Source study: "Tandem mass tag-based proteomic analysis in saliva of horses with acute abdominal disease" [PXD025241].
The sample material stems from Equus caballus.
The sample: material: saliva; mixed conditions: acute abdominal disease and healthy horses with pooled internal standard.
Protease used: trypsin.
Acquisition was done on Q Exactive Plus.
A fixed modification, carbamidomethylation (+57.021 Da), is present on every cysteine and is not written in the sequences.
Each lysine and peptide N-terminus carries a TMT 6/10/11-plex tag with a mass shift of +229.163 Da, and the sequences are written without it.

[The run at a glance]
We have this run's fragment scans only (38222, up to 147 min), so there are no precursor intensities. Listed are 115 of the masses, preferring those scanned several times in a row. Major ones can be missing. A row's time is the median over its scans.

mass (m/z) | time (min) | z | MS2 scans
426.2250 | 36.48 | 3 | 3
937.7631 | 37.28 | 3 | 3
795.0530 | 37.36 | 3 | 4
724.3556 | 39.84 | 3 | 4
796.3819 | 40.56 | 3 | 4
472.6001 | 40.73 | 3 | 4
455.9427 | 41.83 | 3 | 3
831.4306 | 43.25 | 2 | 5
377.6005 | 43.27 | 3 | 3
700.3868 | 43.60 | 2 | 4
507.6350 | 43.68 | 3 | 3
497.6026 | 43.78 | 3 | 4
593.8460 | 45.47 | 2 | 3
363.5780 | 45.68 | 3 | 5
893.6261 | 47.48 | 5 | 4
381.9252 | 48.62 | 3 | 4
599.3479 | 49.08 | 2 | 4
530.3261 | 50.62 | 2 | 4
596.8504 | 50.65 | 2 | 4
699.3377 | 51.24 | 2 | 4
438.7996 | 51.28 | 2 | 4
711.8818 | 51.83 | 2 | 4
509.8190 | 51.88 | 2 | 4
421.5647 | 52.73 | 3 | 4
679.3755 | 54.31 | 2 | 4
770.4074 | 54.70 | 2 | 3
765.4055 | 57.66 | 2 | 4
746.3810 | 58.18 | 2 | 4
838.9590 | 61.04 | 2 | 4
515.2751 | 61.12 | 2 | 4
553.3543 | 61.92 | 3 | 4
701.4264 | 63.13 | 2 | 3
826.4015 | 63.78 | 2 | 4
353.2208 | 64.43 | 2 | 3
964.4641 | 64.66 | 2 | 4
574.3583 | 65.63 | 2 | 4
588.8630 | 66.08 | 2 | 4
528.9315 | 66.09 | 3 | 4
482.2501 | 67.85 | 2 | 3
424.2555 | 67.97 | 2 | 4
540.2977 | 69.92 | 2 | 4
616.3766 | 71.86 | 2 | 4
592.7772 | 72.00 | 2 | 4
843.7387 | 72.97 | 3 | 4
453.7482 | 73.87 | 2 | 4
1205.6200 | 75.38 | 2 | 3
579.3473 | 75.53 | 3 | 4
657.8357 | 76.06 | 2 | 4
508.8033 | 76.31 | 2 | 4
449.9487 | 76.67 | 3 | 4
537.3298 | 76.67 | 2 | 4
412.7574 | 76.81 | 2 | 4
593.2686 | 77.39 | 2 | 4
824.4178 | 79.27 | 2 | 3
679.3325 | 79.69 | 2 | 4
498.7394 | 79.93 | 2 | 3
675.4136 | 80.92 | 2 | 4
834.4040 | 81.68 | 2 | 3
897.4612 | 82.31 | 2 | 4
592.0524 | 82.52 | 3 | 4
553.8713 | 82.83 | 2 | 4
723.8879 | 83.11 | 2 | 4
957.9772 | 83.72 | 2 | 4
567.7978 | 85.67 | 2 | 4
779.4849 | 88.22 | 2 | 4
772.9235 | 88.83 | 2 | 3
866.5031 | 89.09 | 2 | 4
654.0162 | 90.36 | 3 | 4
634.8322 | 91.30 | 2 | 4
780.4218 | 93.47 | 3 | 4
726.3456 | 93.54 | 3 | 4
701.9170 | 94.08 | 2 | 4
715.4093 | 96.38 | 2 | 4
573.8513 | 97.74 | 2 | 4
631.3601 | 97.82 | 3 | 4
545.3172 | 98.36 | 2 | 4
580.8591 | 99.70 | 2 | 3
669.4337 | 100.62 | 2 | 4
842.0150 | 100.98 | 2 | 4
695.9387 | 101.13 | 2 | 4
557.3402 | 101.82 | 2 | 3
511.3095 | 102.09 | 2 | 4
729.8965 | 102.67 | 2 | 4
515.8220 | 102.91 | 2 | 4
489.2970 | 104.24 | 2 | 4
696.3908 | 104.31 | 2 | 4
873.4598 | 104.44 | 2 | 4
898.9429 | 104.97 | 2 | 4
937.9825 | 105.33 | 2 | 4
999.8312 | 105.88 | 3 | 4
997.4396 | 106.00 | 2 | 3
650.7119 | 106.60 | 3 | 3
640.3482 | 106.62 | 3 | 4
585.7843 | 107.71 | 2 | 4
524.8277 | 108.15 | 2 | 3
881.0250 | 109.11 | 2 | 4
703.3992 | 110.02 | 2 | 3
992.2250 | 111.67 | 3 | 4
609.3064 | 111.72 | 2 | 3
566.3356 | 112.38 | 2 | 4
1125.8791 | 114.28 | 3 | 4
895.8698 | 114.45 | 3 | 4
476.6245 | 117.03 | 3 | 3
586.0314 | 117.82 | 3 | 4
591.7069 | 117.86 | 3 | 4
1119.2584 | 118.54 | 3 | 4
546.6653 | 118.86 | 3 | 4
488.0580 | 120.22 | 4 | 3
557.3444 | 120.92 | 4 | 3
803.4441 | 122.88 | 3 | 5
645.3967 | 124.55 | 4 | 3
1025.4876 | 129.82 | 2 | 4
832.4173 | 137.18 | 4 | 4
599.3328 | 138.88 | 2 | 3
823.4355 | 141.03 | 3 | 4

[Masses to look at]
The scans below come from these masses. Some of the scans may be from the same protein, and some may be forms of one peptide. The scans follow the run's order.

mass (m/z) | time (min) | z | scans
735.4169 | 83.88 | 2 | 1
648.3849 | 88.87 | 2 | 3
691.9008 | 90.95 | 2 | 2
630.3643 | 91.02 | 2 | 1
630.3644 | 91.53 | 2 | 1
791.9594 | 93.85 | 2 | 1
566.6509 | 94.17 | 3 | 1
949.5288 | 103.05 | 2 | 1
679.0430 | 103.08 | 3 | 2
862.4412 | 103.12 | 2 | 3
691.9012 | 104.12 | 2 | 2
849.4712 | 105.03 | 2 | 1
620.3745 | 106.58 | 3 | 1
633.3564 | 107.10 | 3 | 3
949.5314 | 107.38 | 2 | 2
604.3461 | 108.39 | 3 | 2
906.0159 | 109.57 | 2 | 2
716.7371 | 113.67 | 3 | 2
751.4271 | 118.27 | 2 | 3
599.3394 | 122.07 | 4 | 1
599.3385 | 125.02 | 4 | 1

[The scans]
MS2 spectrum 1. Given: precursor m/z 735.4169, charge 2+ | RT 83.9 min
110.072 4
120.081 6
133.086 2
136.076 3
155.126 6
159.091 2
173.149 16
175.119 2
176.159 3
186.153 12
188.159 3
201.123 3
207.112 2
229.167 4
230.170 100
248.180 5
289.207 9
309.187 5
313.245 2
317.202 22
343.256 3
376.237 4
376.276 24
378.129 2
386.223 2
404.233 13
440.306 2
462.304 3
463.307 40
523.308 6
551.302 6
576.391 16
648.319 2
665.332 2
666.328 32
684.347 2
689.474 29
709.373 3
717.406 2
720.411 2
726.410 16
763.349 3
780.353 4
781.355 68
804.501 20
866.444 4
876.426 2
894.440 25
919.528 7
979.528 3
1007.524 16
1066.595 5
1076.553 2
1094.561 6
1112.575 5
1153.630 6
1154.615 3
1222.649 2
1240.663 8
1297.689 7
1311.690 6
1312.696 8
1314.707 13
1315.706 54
Ions assigned:
376.276 y1 +K
463.307 y2 +S
576.391 y3 +I
689.474 y4 +L
804.501 y5 +D
919.528 y6 +D
1066.595 y7 +F
1153.630 y8 +S
317.202 b1 +S
404.233 b2 +S
551.302 b3 +F
666.328 b4 +D
781.355 b5 +D
894.440 b6 +L
1007.524 b7 +I
1094.561 b8 +S
386.223 b2-H2O
648.319 b4-H2O
763.349 b5-H2O
876.426 b6-H2O
1076.553 b8-H2O
289.207 a1
376.237 a2
523.308 a3
866.444 a6
979.528 a7
726.410 precursor-H2O^2+
201.123 int IS
378.129 int FDD
120.081 imm F
230.170 cleaved tag
Putative peptide: SSFDDLISK
Confidence in the match: 99%
Lower-ranked matches: none in contention

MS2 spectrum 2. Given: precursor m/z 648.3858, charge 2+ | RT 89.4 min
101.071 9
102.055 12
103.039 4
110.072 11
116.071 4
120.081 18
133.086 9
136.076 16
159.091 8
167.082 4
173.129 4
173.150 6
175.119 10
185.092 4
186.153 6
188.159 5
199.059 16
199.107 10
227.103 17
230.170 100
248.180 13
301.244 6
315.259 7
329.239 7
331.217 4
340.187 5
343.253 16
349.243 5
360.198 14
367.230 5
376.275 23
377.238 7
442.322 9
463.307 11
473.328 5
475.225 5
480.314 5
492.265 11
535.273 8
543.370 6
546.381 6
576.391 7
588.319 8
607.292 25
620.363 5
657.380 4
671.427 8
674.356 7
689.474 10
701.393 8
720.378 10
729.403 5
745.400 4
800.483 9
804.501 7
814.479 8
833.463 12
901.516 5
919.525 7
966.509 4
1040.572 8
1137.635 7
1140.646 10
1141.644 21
Relative to scan 1, the neutral mass is about 174.06 Da lighter. Shared peaks include scan 1's y1, y2, y3, y4, y5 and y6. Moved by the same mass: scan 1's b3 to 377.238 (b1 here), b4 to 492.265 (b2 here), b5 to 607.292 (b3 here), b6 to 720.378 (b4 here), b7 to 833.463 (b5 here).
Ions assigned:
376.275 y1 +K
463.307 y2 +S
576.391 y3 +I
689.474 y4 +L
804.501 y5 +D
919.525 y6 +D
377.238 b1 +F
492.265 b2 +D
607.292 b3 +D
720.378 b4 +L
833.463 b5 +I
901.516 y6-H2O
349.243 a1
120.081 imm F
230.170 cleaved tag
Putative peptide: FDDLISK
Confidence in the match: 99%
Lower-ranked matches: none in contention

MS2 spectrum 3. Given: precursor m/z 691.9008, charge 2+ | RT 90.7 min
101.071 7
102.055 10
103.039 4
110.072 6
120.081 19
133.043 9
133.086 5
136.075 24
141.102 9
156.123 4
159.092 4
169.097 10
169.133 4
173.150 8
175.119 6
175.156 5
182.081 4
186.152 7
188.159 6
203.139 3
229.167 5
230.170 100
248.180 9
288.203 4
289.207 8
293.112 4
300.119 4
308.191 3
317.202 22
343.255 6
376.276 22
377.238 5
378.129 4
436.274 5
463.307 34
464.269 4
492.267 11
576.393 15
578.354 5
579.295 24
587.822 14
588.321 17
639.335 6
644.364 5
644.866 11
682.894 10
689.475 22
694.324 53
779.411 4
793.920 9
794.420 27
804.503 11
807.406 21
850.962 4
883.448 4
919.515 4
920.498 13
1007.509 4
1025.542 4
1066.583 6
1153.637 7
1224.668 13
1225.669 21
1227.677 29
Relative to scan 2, this peptide measures about 87.03 Da heavier. Recurring here: that scan's y1, y2, y3, y4 and y5. Moved by the same mass: that scan's b1 to 464.269 (b2 here), b2 to 579.295 (b3 here), b3 to 694.324 (b4 here), b4 to 807.406 (b5 here), b5 to 920.498 (b6 here).
Ions assigned:
376.276 y1 +K
463.307 y2 +S
576.393 y3 +I
689.475 y4 +L
804.503 y5 +D
1066.583 y7 +FD
317.202 b1 +S
464.269 b2 +F
579.295 b3 +D
694.324 b4 +D
807.406 b5 +L
920.498 b6 +I
1007.509 b7 +S
289.207 a1
436.274 a2
779.411 a5
682.894 precursor-H2O^2+
378.129 int FDD
120.081 imm F
230.170 cleaved tag
Putative peptide: SFDDLISK
Confidence in the match: 99%
Lower-ranked matches: none in contention

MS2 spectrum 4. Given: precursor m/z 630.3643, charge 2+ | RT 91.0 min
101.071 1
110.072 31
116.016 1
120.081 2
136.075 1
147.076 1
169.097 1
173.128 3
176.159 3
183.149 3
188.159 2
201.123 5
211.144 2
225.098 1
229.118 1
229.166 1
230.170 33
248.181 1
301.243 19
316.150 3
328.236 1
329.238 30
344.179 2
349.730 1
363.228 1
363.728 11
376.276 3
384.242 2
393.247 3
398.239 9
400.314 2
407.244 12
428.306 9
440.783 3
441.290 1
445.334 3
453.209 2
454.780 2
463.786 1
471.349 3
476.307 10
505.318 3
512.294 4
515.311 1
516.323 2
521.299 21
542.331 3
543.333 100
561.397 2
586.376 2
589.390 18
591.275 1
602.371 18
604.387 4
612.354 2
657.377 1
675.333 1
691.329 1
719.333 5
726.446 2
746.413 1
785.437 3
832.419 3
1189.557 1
Ions assigned:
329.238 b1 +V
476.307 b2 +F
589.390 b3 +L
726.446 b4 +H
363.728 b4^2+
407.244 b5^2+ +S
463.786 b6^2+ +L
521.299 b7^2+ +D
201.123 y2-H2O
316.150 y3-H2O
398.239 b5-H2O^2+
454.780 b6-H2O^2+
512.294 b7-H2O^2+
301.243 a1
561.397 a3
225.098 int HS
229.118 int LD
453.209 int HSLD
110.072 imm H
120.081 imm F
230.170 cleaved tag
Putative peptide: VFLHSLDIS
Confidence in the match: 98%
Lower-ranked matches: none in contention

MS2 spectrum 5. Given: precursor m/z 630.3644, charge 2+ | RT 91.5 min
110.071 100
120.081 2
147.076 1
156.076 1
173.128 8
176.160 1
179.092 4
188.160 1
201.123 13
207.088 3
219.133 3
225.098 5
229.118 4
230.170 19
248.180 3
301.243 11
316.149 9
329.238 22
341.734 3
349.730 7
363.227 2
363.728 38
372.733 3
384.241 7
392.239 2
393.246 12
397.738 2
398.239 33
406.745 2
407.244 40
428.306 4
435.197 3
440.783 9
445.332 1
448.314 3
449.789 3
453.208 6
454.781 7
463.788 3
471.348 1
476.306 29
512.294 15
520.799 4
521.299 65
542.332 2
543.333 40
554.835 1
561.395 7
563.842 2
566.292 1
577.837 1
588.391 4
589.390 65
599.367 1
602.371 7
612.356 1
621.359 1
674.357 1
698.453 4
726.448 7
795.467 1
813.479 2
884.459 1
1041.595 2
The same precursor as scan 4. Recurring here: scan 4's b1, b2, b3, b4, b4^2+, b5^2+, b6^2+ and b7^2+.
Ions assigned:
219.133 y2 +IS
329.238 b1 +V
476.306 b2 +F
589.390 b3 +L
726.448 b4 +H
363.728 b4^2+
813.479 b5 +S
407.244 b5^2+
463.788 b6^2+ +L
1041.595 b7 +D
521.299 b7^2+
577.837 b8^2+ +I
201.123 y2-H2O
316.149 y3-H2O
795.467 b5-H2O
398.239 b5-H2O^2+
454.781 b6-H2O^2+
512.294 b7-H2O^2+
301.243 a1
448.314 a2
561.395 a3
698.453 a4
621.359 precursor-H2O^2+
207.088 int HS-H2O
225.098 int HS
229.118 int LD
453.208 int HSLD
110.071 imm H
120.081 imm F
230.170 cleaved tag
Putative peptide: VFLHSLDIS
Confidence in the match: 99%
Lower-ranked matches: none in contention

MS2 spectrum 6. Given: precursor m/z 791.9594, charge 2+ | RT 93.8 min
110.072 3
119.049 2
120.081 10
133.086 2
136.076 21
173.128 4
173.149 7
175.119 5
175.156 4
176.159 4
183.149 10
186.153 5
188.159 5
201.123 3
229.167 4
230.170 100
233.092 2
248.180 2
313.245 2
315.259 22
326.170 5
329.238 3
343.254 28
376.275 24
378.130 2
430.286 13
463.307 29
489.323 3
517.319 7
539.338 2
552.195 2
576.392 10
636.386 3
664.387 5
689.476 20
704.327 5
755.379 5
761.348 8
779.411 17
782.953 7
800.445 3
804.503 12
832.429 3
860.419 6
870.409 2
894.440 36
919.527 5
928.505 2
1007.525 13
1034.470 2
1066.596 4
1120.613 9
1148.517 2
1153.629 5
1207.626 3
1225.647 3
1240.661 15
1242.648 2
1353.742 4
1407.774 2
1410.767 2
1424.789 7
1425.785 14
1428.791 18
Against scan 1, this peptide measures about 113.08 Da heavier. The peaks in common include that scan's y1, y2, y3, y4, y5, y6, y7 and y8. Shifted by that mass: that scan's b1 to 430.286 (b2 here), b2 to 517.319 (b3 here), b3 to 664.387 (b4 here), b4 to 779.411 (b5 here), b5 to 894.440 (b6 here).
Ions assigned:
376.275 y1 +K
463.307 y2 +S
576.392 y3 +I
689.476 y4 +L
804.503 y5 +D
919.527 y6 +D
1066.596 y7 +F
1153.629 y8 +S
1240.661 y9 +S
343.254 b1 +I
430.286 b2 +S
517.319 b3 +S
664.387 b4 +F
779.411 b5 +D
894.440 b6 +D
1007.525 b7 +L
1120.613 b8 +I
315.259 a1
489.323 a3
782.953 precursor-H2O^2+
173.128 int IS-CO
201.123 int IS
378.130 int FDD
120.081 imm F
230.170 cleaved tag
Putative peptide: ISSFDDLISK
Confidence in the match: 99%
Lower-ranked matches: none in contention

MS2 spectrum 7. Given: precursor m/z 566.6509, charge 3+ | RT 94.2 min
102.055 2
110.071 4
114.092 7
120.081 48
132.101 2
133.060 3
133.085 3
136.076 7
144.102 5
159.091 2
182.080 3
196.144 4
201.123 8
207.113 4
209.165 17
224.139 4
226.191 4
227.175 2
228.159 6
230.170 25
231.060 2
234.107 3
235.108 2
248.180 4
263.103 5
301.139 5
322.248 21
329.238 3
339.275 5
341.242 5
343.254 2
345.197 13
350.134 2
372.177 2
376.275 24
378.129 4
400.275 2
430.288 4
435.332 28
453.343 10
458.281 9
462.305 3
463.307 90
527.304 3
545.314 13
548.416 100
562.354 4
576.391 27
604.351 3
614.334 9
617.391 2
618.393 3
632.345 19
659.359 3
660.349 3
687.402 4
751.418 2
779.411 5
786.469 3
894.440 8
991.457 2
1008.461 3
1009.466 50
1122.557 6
Against scan 6, the neutral mass is about 115.03 Da heavier. The peaks in common include that scan's y1, y2 and y3. Shifted by that mass: scan 6's b1 to 458.281 (b2 here), b2 to 545.314 (b3 here), b3 to 632.345 (b4 here), b4 to 779.411 (b5 here), b5 to 894.440 (b6 here).
Ions assigned:
376.275 y1 +K
463.307 y2 +S
576.391 y3 +I
345.197 b1 +D
458.281 b2 +I
545.314 b3 +S
632.345 b4 +S
779.411 b5 +F
894.440 b6 +D
1009.466 b7 +D
1122.557 b8 +L
527.304 b3-H2O
614.334 b4-H2O
991.457 b7-H2O
430.288 a2
604.351 a4
751.418 a5
201.123 int IS
207.113 int SF-CO
227.175 int LI
231.060 int DD
235.108 int SF
263.103 int FD
350.134 int SFD
378.129 int FDD
120.081 imm F
230.170 cleaved tag
Putative peptide: DISSFDDLISK
Confidence in the match: 99%
Lower-ranked matches: none in contention

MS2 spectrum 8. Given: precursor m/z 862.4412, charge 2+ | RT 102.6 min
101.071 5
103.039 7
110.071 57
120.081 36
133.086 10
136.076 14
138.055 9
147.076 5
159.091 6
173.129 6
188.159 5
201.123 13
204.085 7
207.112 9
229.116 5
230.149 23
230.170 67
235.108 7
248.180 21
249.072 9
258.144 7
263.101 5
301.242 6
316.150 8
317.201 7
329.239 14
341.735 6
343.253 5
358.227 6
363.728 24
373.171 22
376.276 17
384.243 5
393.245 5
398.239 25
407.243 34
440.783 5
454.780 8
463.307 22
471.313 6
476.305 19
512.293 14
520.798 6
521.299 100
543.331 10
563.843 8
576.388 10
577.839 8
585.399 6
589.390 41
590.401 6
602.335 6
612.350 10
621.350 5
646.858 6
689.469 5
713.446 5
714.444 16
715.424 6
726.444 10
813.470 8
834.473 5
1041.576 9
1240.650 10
Against scan 5, this peptide measures about 464.15 Da heavier. Recurring here: that scan's b1, b2, b3, b4, b5, b7, b7^2+ and b8^2+.
Ions assigned:
249.072 y2 +DD
329.239 b1 +V
476.305 b2 +F
589.390 b3 +L
726.444 b4 +H
813.470 b5 +S
1041.576 b7 +LD
521.299 b7^2+
577.839 b8^2+ +I
621.350 b9^2+ +S
454.780 b6-H2O^2+
512.293 b7-H2O^2+
612.350 b9-H2O^2+
301.242 a1
316.150 int SLD
110.071 imm H
120.081 imm F
230.170 cleaved tag
Putative peptide: VFLHSLDISSFDD
Confidence in the match: 99%
Lower-ranked matches: none in contention

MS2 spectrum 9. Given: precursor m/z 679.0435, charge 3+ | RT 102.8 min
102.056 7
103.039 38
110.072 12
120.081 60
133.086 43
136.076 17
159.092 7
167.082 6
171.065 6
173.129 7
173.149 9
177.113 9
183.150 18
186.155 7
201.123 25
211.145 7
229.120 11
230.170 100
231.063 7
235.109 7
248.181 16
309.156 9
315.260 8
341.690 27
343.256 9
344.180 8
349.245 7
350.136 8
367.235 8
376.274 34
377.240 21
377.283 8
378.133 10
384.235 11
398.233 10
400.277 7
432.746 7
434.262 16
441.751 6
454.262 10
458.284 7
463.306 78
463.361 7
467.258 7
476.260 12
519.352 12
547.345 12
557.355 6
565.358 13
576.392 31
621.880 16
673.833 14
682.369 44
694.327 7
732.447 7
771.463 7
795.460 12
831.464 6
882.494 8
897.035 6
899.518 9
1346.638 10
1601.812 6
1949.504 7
Against scan 7, the neutral mass is about 337.18 Da heavier. Recurring here: scan 7's y1, y2 and y3. Shifted by that mass: scan 7's b1 to 682.369 (b4 here), b2 to 795.460 (b5 here), b3 to 882.494 (b6 here), b7 to 1346.638 (b10 here).
Ions assigned:
376.274 y1 +K
463.306 y2 +S
576.392 y3 +I
367.235 b1 +H
454.262 b2 +S
682.369 b4 +LD
341.690 b4^2+
795.460 b5 +I
398.233 b5^2+
882.494 b6 +S
441.751 b6^2+
1346.638 b10
673.833 b10^2+
432.746 b6-H2O^2+
476.260 b7-H2O^2+
350.136 int SFD
378.133 int FDD
110.072 imm H
120.081 imm F
230.170 cleaved tag
Putative peptide: HSLDISSFDDLISK
Confidence in the match: 99%
Lower-ranked matches: none in contention

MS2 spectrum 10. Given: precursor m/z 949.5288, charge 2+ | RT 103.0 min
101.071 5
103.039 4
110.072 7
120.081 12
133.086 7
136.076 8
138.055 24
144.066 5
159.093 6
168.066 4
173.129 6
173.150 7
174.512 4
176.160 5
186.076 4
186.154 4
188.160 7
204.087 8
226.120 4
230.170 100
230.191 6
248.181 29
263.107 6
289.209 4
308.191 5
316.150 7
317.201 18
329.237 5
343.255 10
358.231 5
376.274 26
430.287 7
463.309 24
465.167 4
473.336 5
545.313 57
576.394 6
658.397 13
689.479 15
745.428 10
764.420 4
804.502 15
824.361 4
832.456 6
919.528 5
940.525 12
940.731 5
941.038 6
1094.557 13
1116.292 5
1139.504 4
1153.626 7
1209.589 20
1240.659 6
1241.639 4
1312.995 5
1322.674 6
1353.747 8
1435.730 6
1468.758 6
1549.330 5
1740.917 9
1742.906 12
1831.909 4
Against scan 9, the neutral mass is about 137.07 Da lighter. Recurring here: that scan's y1, y2 and y3. Shifted by that mass: that scan's b2 to 317.201 (b1 here), b4 to 545.313 (b3 here), b5 to 658.397 (b4 here), b6 to 745.428 (b5 here), b10 to 1209.589 (b9 here).
Ions assigned:
376.274 y1 +K
463.309 y2 +S
576.394 y3 +I
689.479 y4 +L
804.502 y5 +D
919.528 y6 +D
1153.626 y8 +SF
1240.659 y9 +S
1353.747 y10 +I
1468.758 y11 +D
317.201 b1 +S
430.287 b2 +L
545.313 b3 +D
658.397 b4 +I
745.428 b5 +S
832.456 b6 +S
1094.557 b8 +FD
1209.589 b9 +D
1322.674 b10 +L
1435.730 b11 +I
289.209 a1
940.525 precursor-H2O^2+
316.150 int DIS
120.081 imm F
230.170 cleaved tag
Putative peptide: SLDISSFDDLISK
Confidence in the match: 99%
Lower-ranked matches: none in contention

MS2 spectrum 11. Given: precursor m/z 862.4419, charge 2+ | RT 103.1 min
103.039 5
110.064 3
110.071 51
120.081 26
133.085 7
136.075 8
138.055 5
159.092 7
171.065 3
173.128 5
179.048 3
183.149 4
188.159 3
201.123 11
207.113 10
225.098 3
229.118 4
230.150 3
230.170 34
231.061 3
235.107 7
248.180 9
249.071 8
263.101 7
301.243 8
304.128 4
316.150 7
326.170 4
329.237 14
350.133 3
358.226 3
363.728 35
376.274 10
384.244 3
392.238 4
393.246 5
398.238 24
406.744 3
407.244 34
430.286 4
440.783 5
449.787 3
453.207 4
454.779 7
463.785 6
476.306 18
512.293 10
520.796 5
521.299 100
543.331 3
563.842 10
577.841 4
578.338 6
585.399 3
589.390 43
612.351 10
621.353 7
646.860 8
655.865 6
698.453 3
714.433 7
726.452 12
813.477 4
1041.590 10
Same precursor as scan 8. The peaks in common include that scan's b3, b4, b5, b7, b7^2+, b8^2+, b9^2+ and y2.
Ions assigned:
249.071 y2 +DD
329.237 b1 +V
476.306 b2 +F
589.390 b3 +L
726.452 b4 +H
813.477 b5 +S
463.785 b6^2+ +L
1041.590 b7 +D
521.299 b7^2+
577.841 b8^2+ +I
621.353 b9^2+ +S
231.061 y2-H2O
454.779 b6-H2O^2+
512.293 b7-H2O^2+
612.351 b9-H2O^2+
655.865 b10-H2O^2+
301.243 a1
698.453 a4
173.128 int SL-CO
201.123 int SL
207.113 int SF-CO
225.098 int HS
229.118 int LD
235.107 int SF
263.101 int FD
316.150 int SLD
350.133 int SFD
453.207 int HSLD
110.071 imm H
120.081 imm F
230.170 cleaved tag
578.338 b8^2+ isotope
Putative peptide: VFLHSLDISSFDD
Confidence in the match: 99%
Lower-ranked matches: none in contention

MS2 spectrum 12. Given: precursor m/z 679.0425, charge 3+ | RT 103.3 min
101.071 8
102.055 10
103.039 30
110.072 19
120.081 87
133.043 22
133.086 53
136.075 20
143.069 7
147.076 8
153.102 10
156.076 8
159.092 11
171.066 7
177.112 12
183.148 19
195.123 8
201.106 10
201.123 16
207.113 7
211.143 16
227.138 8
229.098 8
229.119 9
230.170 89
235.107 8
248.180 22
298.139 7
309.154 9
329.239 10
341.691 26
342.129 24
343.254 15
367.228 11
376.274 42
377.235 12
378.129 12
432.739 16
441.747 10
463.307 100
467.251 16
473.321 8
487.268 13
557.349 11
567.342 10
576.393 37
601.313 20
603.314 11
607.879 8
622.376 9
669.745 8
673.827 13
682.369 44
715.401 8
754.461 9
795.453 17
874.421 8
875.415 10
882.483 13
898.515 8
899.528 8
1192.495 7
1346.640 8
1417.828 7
Same precursor as scan 9. Recurring here: scan 9's b5, b6, b6^2+, b10, b10^2+, y1, y2 and y3.
Ions assigned:
376.274 y1 +K
463.307 y2 +S
576.393 y3 +I
367.228 b1 +H
567.342 b3 +SL
682.369 b4 +D
341.691 b4^2+
795.453 b5 +I
882.483 b6 +S
441.747 b6^2+
1346.640 b10
673.827 b10^2+
432.739 b6-H2O^2+
378.129 int FDD
110.072 imm H
120.081 imm F
230.170 cleaved tag
Putative peptide: HSLDISSFDDLISK
Confidence in the match: 99%
Lower-ranked matches: none in contention

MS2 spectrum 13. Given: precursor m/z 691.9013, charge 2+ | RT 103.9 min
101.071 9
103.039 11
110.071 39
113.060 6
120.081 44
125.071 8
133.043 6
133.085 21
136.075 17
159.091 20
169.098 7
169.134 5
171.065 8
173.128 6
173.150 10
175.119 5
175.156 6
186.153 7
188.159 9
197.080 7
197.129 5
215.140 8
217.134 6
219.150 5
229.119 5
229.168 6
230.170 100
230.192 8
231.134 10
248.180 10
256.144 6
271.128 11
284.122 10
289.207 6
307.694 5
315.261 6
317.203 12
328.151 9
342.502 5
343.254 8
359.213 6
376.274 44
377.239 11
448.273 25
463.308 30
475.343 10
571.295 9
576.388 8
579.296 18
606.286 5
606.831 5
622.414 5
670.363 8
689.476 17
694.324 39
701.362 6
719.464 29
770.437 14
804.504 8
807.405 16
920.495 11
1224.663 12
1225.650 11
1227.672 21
The same precursor as scan 3, but 13 min later. The peaks in common include scan 3's b4, b5, b6, y1, y2, y3, y4 and y5.
Ions assigned:
376.274 y1 +K
463.308 y2 +S
576.388 y3 +I
689.476 y4 +L
804.504 y5 +D
317.203 b1 +S
579.296 b3 +FD
694.324 b4 +D
807.405 b5 +L
920.495 b6 +I
289.207 a1
120.081 imm F
230.170 cleaved tag
Putative peptide: SFDDLISK
Confidence in the match: 99%
Lower-ranked matches: none in contention

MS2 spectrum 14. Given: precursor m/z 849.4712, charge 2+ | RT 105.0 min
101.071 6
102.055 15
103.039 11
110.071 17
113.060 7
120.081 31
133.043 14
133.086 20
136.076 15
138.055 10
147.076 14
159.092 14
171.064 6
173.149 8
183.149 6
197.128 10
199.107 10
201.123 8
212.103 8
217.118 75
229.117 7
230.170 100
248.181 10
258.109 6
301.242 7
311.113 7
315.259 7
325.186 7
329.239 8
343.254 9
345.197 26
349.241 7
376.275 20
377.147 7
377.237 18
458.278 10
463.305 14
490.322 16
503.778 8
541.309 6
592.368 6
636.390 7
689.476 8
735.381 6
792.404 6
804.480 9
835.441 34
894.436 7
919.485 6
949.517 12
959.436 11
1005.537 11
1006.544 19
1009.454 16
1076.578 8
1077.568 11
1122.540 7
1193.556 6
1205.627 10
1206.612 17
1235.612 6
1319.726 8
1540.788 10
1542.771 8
The same neutral mass as scan 7, at another charge, but 11 min later. The peaks in common include scan 7's b1, b2, b6, b7, b8, y1 and y2.
Ions assigned:
376.275 y1 +K
463.305 y2 +S
689.476 y4 +LI
345.197 b1 +D
458.278 b2 +I
894.436 b6
1009.454 b7 +D
1122.540 b8 +L
1235.612 b9 +I
120.081 imm F
230.170 cleaved tag
Putative peptide: DISSFDDLISK
Confidence in the match: 99%
Lower-ranked matches: none in contention

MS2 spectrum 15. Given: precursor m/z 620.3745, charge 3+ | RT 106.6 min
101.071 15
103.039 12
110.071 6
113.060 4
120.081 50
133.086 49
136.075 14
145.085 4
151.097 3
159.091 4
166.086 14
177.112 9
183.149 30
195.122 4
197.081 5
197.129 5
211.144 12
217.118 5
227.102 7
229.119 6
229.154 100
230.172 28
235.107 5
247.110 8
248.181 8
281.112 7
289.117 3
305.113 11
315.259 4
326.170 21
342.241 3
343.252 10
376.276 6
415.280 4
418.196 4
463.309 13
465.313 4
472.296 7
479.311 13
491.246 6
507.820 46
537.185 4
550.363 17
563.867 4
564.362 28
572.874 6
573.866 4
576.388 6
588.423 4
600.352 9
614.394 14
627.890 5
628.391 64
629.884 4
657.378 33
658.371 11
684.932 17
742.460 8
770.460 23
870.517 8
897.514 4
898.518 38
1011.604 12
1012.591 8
Ions assigned:
166.086 y1 +F
281.112 y2 +D
491.246 y4 +PL
415.280 b3^2+ +KLE
479.311 b4^2+ +Q
507.820 b5^2+ +G
564.362 b6^2+ +I
628.391 b7^2+ +Q
684.932 b8^2+ +L
342.241 b2-NH3^2+
326.170 int PLD
101.071 imm Q
120.081 imm F
Putative peptide: KLEQGIQLPLDF
Confidence in the match: 99%
Lower-ranked matches: none in contention

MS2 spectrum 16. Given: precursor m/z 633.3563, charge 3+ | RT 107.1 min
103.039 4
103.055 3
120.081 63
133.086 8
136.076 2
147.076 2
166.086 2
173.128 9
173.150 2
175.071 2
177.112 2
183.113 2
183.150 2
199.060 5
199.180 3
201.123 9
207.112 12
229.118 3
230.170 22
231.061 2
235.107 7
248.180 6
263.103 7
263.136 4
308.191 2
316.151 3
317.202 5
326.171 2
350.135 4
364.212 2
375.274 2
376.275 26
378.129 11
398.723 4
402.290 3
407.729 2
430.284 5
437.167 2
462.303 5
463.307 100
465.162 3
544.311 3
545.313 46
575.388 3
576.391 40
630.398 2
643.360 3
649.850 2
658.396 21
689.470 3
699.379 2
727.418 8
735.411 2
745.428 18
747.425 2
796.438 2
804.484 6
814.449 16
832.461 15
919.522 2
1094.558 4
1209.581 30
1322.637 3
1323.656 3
Same neutral mass as scan 10, at another charge, but 4 min later. The peaks in common include that scan's b6, b8, b9, y1, y2, y3, y4 and y6.
Ions assigned:
376.275 y1 +K
463.307 y2 +S
576.391 y3 +I
689.470 y4 +L
919.522 y6 +DD
317.202 b1 +S
430.284 b2 +L
545.313 b3 +D
658.396 b4 +I
745.428 b5 +S
832.461 b6 +S
1094.558 b8 +FD
1209.581 b9 +D
727.418 b5-H2O
814.449 b6-H2O
402.290 a2
630.398 a4
147.076 int SS-CO
173.128 int IS-CO
175.071 int SS
183.113 int IS-H2O
201.123 int IS
207.112 int SF-CO
229.118 int LD
231.061 int DD
235.107 int SF
263.103 int FD
316.151 int DIS
350.135 int SFD
378.129 int FDD
437.167 int SSFD
465.162 int SFDD
120.081 imm F
230.170 cleaved tag
Putative peptide: SLDISSFDDLISK
Confidence in the match: 99%
Lower-ranked matches: none in contention

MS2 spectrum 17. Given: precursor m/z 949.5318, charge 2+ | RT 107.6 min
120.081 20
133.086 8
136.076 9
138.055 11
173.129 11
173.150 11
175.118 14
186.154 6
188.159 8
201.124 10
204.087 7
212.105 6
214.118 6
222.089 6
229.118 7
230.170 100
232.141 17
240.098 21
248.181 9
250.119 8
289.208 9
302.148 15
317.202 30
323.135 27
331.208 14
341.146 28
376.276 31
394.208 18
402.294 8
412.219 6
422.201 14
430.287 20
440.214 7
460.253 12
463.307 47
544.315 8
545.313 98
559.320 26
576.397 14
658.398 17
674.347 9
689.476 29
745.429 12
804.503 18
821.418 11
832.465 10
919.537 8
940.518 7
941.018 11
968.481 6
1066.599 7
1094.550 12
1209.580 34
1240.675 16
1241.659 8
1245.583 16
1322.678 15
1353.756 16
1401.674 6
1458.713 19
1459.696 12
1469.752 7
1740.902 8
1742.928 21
The same neutral mass as scan 16, in a different charge state. Recurring here: scan 16's b6, b8, b9, y1, y2, y3, y4 and y6.
Ions assigned:
376.276 y1 +K
463.307 y2 +S
576.397 y3 +I
689.476 y4 +L
804.503 y5 +D
919.537 y6 +D
1066.599 y7 +F
1240.675 y9 +SS
1353.756 y10 +I
317.202 b1 +S
430.287 b2 +L
545.313 b3 +D
658.398 b4 +I
745.429 b5 +S
832.465 b6 +S
1094.550 b8 +FD
1209.580 b9 +D
1322.678 b10 +L
289.208 a1
402.294 a2
940.518 precursor-H2O^2+
941.018 precursor-NH3^2+
173.129 int IS-CO
201.124 int IS
229.118 int LD
120.081 imm F
230.170 cleaved tag
Putative peptide: SLDISSFDDLISK
Confidence in the match: 99%
Lower-ranked matches: none in contention

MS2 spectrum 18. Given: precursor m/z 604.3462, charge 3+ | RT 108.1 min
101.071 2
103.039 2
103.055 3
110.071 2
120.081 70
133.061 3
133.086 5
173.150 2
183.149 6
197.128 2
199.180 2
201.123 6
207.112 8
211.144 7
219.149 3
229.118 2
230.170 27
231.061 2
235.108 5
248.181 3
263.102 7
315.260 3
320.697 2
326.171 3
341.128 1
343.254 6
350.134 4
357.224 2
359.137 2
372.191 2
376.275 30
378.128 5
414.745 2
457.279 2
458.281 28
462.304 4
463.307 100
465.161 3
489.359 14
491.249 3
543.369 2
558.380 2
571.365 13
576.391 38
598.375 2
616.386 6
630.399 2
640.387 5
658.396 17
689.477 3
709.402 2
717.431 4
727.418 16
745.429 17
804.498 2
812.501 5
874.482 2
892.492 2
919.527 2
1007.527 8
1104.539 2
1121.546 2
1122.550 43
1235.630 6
Compared with scan 10, the neutral mass is about 87.03 Da lighter. Recurring here: that scan's y1, y2, y3, y4, y5 and y6. Moved by the same mass: scan 10's b2 to 343.254 (b1 here), b3 to 458.281 (b2 here), b4 to 571.365 (b3 here), b5 to 658.396 (b4 here), b6 to 745.429 (b5 here).
Ions assigned:
376.275 y1 +K
463.307 y2 +S
576.391 y3 +I
689.477 y4 +L
804.498 y5 +D
919.527 y6 +D
343.254 b1 +L
458.281 b2 +D
571.365 b3 +I
658.396 b4 +S
745.429 b5 +S
892.492 b6 +F
1007.527 b7 +D
1122.550 b8 +D
1235.630 b9 +L
558.380 y3-H2O
640.387 b4-H2O
727.418 b5-H2O
874.482 b6-H2O
1104.539 b8-H2O
315.260 a1
543.369 a3
630.399 a4
717.431 a5
201.123 int IS
207.112 int SF-CO
229.118 int DI
231.061 int DD
235.108 int SF
263.102 int FD
350.134 int SFD
378.128 int FDD
465.161 int SFDD
120.081 imm F
230.170 cleaved tag
Putative peptide: LDISSFDDLISK
Confidence in the match: 99%
Lower-ranked matches: none in contention

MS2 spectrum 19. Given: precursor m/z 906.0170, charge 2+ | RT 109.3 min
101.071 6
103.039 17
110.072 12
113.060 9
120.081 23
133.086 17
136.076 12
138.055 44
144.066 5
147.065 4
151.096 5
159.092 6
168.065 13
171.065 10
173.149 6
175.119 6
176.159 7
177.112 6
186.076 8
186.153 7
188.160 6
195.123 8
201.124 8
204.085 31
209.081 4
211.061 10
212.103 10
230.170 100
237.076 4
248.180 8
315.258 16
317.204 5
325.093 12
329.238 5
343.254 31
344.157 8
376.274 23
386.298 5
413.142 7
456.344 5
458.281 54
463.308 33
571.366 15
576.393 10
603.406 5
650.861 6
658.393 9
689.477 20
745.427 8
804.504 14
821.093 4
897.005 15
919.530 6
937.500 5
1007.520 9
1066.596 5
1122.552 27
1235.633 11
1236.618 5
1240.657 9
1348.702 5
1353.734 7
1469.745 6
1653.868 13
Same neutral mass as scan 18, at another charge. Recurring here: that scan's b8, b9, y1, y2, y3, y4, y5 and y6.
Ions assigned:
376.274 y1 +K
463.308 y2 +S
576.393 y3 +I
689.477 y4 +L
804.504 y5 +D
919.530 y6 +D
1066.596 y7 +F
1240.657 y9 +SS
1353.734 y10 +I
343.254 b1 +L
458.281 b2 +D
571.366 b3 +I
658.393 b4 +S
745.427 b5 +S
1007.520 b7 +FD
1122.552 b8 +D
1235.633 b9 +L
1348.702 b10 +I
315.258 a1
897.005 precursor-H2O^2+
201.124 int IS
120.081 imm F
230.170 cleaved tag
Putative peptide: LDISSFDDLISK
Confidence in the match: 99%
Lower-ranked matches: none in contention

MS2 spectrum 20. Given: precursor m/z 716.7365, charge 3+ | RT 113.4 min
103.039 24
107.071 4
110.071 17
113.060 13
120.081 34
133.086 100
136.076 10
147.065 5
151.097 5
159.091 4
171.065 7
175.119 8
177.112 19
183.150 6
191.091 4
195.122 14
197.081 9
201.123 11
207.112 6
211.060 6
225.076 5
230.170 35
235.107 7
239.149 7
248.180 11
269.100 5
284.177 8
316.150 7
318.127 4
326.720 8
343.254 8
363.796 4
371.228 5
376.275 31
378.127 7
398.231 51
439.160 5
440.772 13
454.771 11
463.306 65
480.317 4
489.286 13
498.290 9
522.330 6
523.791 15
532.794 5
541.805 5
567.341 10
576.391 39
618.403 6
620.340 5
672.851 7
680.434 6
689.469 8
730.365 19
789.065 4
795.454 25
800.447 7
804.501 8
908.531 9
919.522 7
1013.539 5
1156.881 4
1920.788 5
Relative to scan 9, this peptide measures about 113.08 Da heavier. Shared peaks include that scan's y1, y2 and y3. Moved by the same mass, divided by the ion's charge: that scan's b1 to 480.317 (b2 here), b2 to 567.341 (b3 here), b4 to 795.454 (b5 here), b4^2+ to 398.231 (b5^2+ here), b5 to 908.531 (b6 here).
Ions assigned:
376.275 y1 +K
463.306 y2 +S
576.391 y3 +I
689.469 y4 +L
804.501 y5 +D
919.522 y6 +D
343.254 b1 +L
480.317 b2 +H
567.341 b3 +S
284.177 b3^2+
680.434 b4 +L
795.454 b5 +D
398.231 b5^2+
908.531 b6 +I
454.771 b6^2+
498.290 b7^2+ +S
541.805 b8^2+ +S
672.851 b10^2+ +FD
730.365 b11^2+ +D
489.286 b7-H2O^2+
532.794 b8-H2O^2+
201.123 int SL
207.112 int SF-CO
235.107 int SF
316.150 int SLD
378.127 int FDD
110.071 imm H
120.081 imm F
230.170 cleaved tag
Putative peptide: LHSLDISSFDDLISK
Confidence in the match: 99%
Lower-ranked matches: none in contention

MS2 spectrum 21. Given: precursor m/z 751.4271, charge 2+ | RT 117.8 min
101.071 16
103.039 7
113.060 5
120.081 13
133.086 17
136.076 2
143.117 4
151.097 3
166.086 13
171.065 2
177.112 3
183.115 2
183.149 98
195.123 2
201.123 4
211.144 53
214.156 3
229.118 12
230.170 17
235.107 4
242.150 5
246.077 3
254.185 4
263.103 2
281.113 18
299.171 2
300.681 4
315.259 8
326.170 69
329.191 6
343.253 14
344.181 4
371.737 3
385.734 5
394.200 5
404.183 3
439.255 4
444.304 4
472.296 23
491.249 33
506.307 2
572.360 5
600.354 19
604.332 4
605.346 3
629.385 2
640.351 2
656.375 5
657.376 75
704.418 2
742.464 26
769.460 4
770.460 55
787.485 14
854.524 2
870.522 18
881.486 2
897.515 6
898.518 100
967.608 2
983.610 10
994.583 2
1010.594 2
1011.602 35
Against scan 15, the neutral mass is about 357.26 Da lighter. Shared peaks include that scan's y1, y2 and y4.
Ions assigned:
166.086 y1 +F
281.113 y2 +D
394.200 y3 +L
491.249 y4 +P
604.332 y5 +L
343.253 b1 +L
472.296 b2 +E
600.354 b3 +Q
657.376 b4 +G
770.460 b5 +I
898.518 b6 +Q
1011.602 b7 +L
263.103 y2-H2O
640.351 b4-NH3
881.486 b6-NH3
994.583 b7-NH3
315.259 a1
444.304 a2
572.360 a3
629.385 a4
742.464 a5
870.522 a6
983.610 a7
183.149 int LP-CO
201.123 int LD-CO
211.144 int LP
214.156 int IQ-CO
229.118 int LD
242.150 int IQ
299.171 int QGI
326.170 int PLD
439.255 int LPLD
101.071 imm Q
120.081 imm F
230.170 cleaved tag
Putative peptide: LEQGIQLPLDF
Confidence in the match: 99%
Lower-ranked matches: none in contention

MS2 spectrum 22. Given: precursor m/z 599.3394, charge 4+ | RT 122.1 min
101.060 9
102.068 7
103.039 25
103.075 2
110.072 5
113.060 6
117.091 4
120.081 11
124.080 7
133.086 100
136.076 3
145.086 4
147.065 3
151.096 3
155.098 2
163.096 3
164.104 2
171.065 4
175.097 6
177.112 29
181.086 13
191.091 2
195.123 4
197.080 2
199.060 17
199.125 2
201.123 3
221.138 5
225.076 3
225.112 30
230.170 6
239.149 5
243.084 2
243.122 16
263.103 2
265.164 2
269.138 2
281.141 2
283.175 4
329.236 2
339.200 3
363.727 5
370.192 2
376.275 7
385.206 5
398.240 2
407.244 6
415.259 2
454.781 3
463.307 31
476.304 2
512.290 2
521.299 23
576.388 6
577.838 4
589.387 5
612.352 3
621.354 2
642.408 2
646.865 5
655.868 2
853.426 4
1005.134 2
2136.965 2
Relative to scan 20, the neutral mass is about 246.14 Da heavier. Recurring here: that scan's y1, y2 and y3. Moved by the same mass, divided by the ion's charge: scan 20's b1 to 589.387 (b3 here), b3^2+ to 407.244 (b5^2+ here), b5^2+ to 521.299 (b7^2+ here), b6^2+ to 577.838 (b8^2+ here), b7^2+ to 621.354 (b9^2+ here).
Ions assigned:
376.275 y1 +K
463.307 y2 +S
576.388 y3 +I
329.236 b1 +V
476.304 b2 +F
589.387 b3 +L
363.727 b4^2+ +H
407.244 b5^2+ +S
521.299 b7^2+ +LD
577.838 b8^2+ +I
621.354 b9^2+ +S
853.426 b13^2+
398.240 b5-H2O^2+
454.781 b6-H2O^2+
512.290 b7-H2O^2+
612.352 b9-H2O^2+
655.868 b10-H2O^2+
110.072 imm H
120.081 imm F
230.170 cleaved tag
Putative peptide: VFLHSLDISSFDDLISK
Confidence in the match: 99%
Lower-ranked matches: none in contention

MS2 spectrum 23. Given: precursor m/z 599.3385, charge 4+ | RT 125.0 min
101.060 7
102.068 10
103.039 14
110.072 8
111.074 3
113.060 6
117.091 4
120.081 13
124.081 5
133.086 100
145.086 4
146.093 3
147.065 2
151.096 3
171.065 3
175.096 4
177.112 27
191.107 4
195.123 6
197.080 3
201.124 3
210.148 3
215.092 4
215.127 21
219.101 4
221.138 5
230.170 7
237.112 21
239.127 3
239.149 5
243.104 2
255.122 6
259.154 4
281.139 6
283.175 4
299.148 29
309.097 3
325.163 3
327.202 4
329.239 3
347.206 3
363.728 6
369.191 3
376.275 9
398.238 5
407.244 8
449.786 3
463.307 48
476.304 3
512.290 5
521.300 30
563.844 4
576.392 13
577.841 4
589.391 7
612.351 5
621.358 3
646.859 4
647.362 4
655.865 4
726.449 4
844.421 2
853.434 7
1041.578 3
The same precursor as scan 22, but 3 min later. Recurring here: scan 22's b5^2+, b7^2+, b8^2+, b9^2+, b13^2+, y1, y2 and y3.
Ions assigned:
376.275 y1 +K
463.307 y2 +S
576.392 y3 +I
329.239 b1 +V
476.304 b2 +F
589.391 b3 +L
726.449 b4 +H
363.728 b4^2+
407.244 b5^2+ +S
521.300 b7^2+ +LD
577.841 b8^2+ +I
621.358 b9^2+ +S
853.434 b13^2+
398.238 b5-H2O^2+
512.290 b7-H2O^2+
612.351 b9-H2O^2+
655.865 b10-H2O^2+
110.072 imm H
120.081 imm F
230.170 cleaved tag
Putative peptide: VFLHSLDISSFDDLISK
Confidence in the match: 99%
Lower-ranked matches: none in contention

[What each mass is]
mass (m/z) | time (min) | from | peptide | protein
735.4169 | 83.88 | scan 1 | SSFDDLISK | Parotid secretory protein (Q0PMN3)
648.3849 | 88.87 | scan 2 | FDDLISK | Parotid secretory protein (Q0PMN3)
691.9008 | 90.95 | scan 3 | SFDDLISK | Parotid secretory protein (Q0PMN3)
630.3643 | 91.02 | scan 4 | VFLHSLDIS | Parotid secretory protein (Q0PMN3)
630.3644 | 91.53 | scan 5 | VFLHSLDIS | Parotid secretory protein (Q0PMN3)
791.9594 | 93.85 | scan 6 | ISSFDDLISK | Parotid secretory protein (Q0PMN3)
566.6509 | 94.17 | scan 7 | DISSFDDLISK | Parotid secretory protein (Q0PMN3)
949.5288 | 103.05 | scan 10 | SLDISSFDDLISK | Parotid secretory protein (Q0PMN3)
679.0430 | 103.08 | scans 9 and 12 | HSLDISSFDDLISK | Parotid secretory protein (Q0PMN3)
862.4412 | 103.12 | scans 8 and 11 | VFLHSLDISSFDD | Parotid secretory protein (Q0PMN3)
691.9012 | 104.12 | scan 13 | SFDDLISK | Parotid secretory protein (Q0PMN3)
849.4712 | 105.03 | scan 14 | DISSFDDLISK | Parotid secretory protein (Q0PMN3)
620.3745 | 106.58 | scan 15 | KLEQGIQLPLDF | Parotid secretory protein (Q0PMN3)
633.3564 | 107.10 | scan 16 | SLDISSFDDLISK | Parotid secretory protein (Q0PMN3)
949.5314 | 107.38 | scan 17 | SLDISSFDDLISK | Parotid secretory protein (Q0PMN3)
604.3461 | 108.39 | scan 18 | LDISSFDDLISK | Parotid secretory protein (Q0PMN3)
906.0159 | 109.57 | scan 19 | LDISSFDDLISK | Parotid secretory protein (Q0PMN3)
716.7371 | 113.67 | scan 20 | LHSLDISSFDDLISK | Parotid secretory protein (Q0PMN3)
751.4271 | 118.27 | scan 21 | LEQGIQLPLDF | Parotid secretory protein (Q0PMN3)
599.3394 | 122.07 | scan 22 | VFLHSLDISSFDDLISK | Parotid secretory protein (Q0PMN3)
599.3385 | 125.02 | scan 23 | VFLHSLDISSFDDLISK | Parotid secretory protein (Q0PMN3)

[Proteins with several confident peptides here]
- Scans 1, 2, 3, 4, 5, 6, 7, 8, 9, 10, 11, 12, 13, 14, 15, 16, 17, 18, 19, 20, 21, 22 and 23: 14 peptides of Parotid secretory protein (Q0PMN3). These scans cover residues 222-249 of its 249 residues.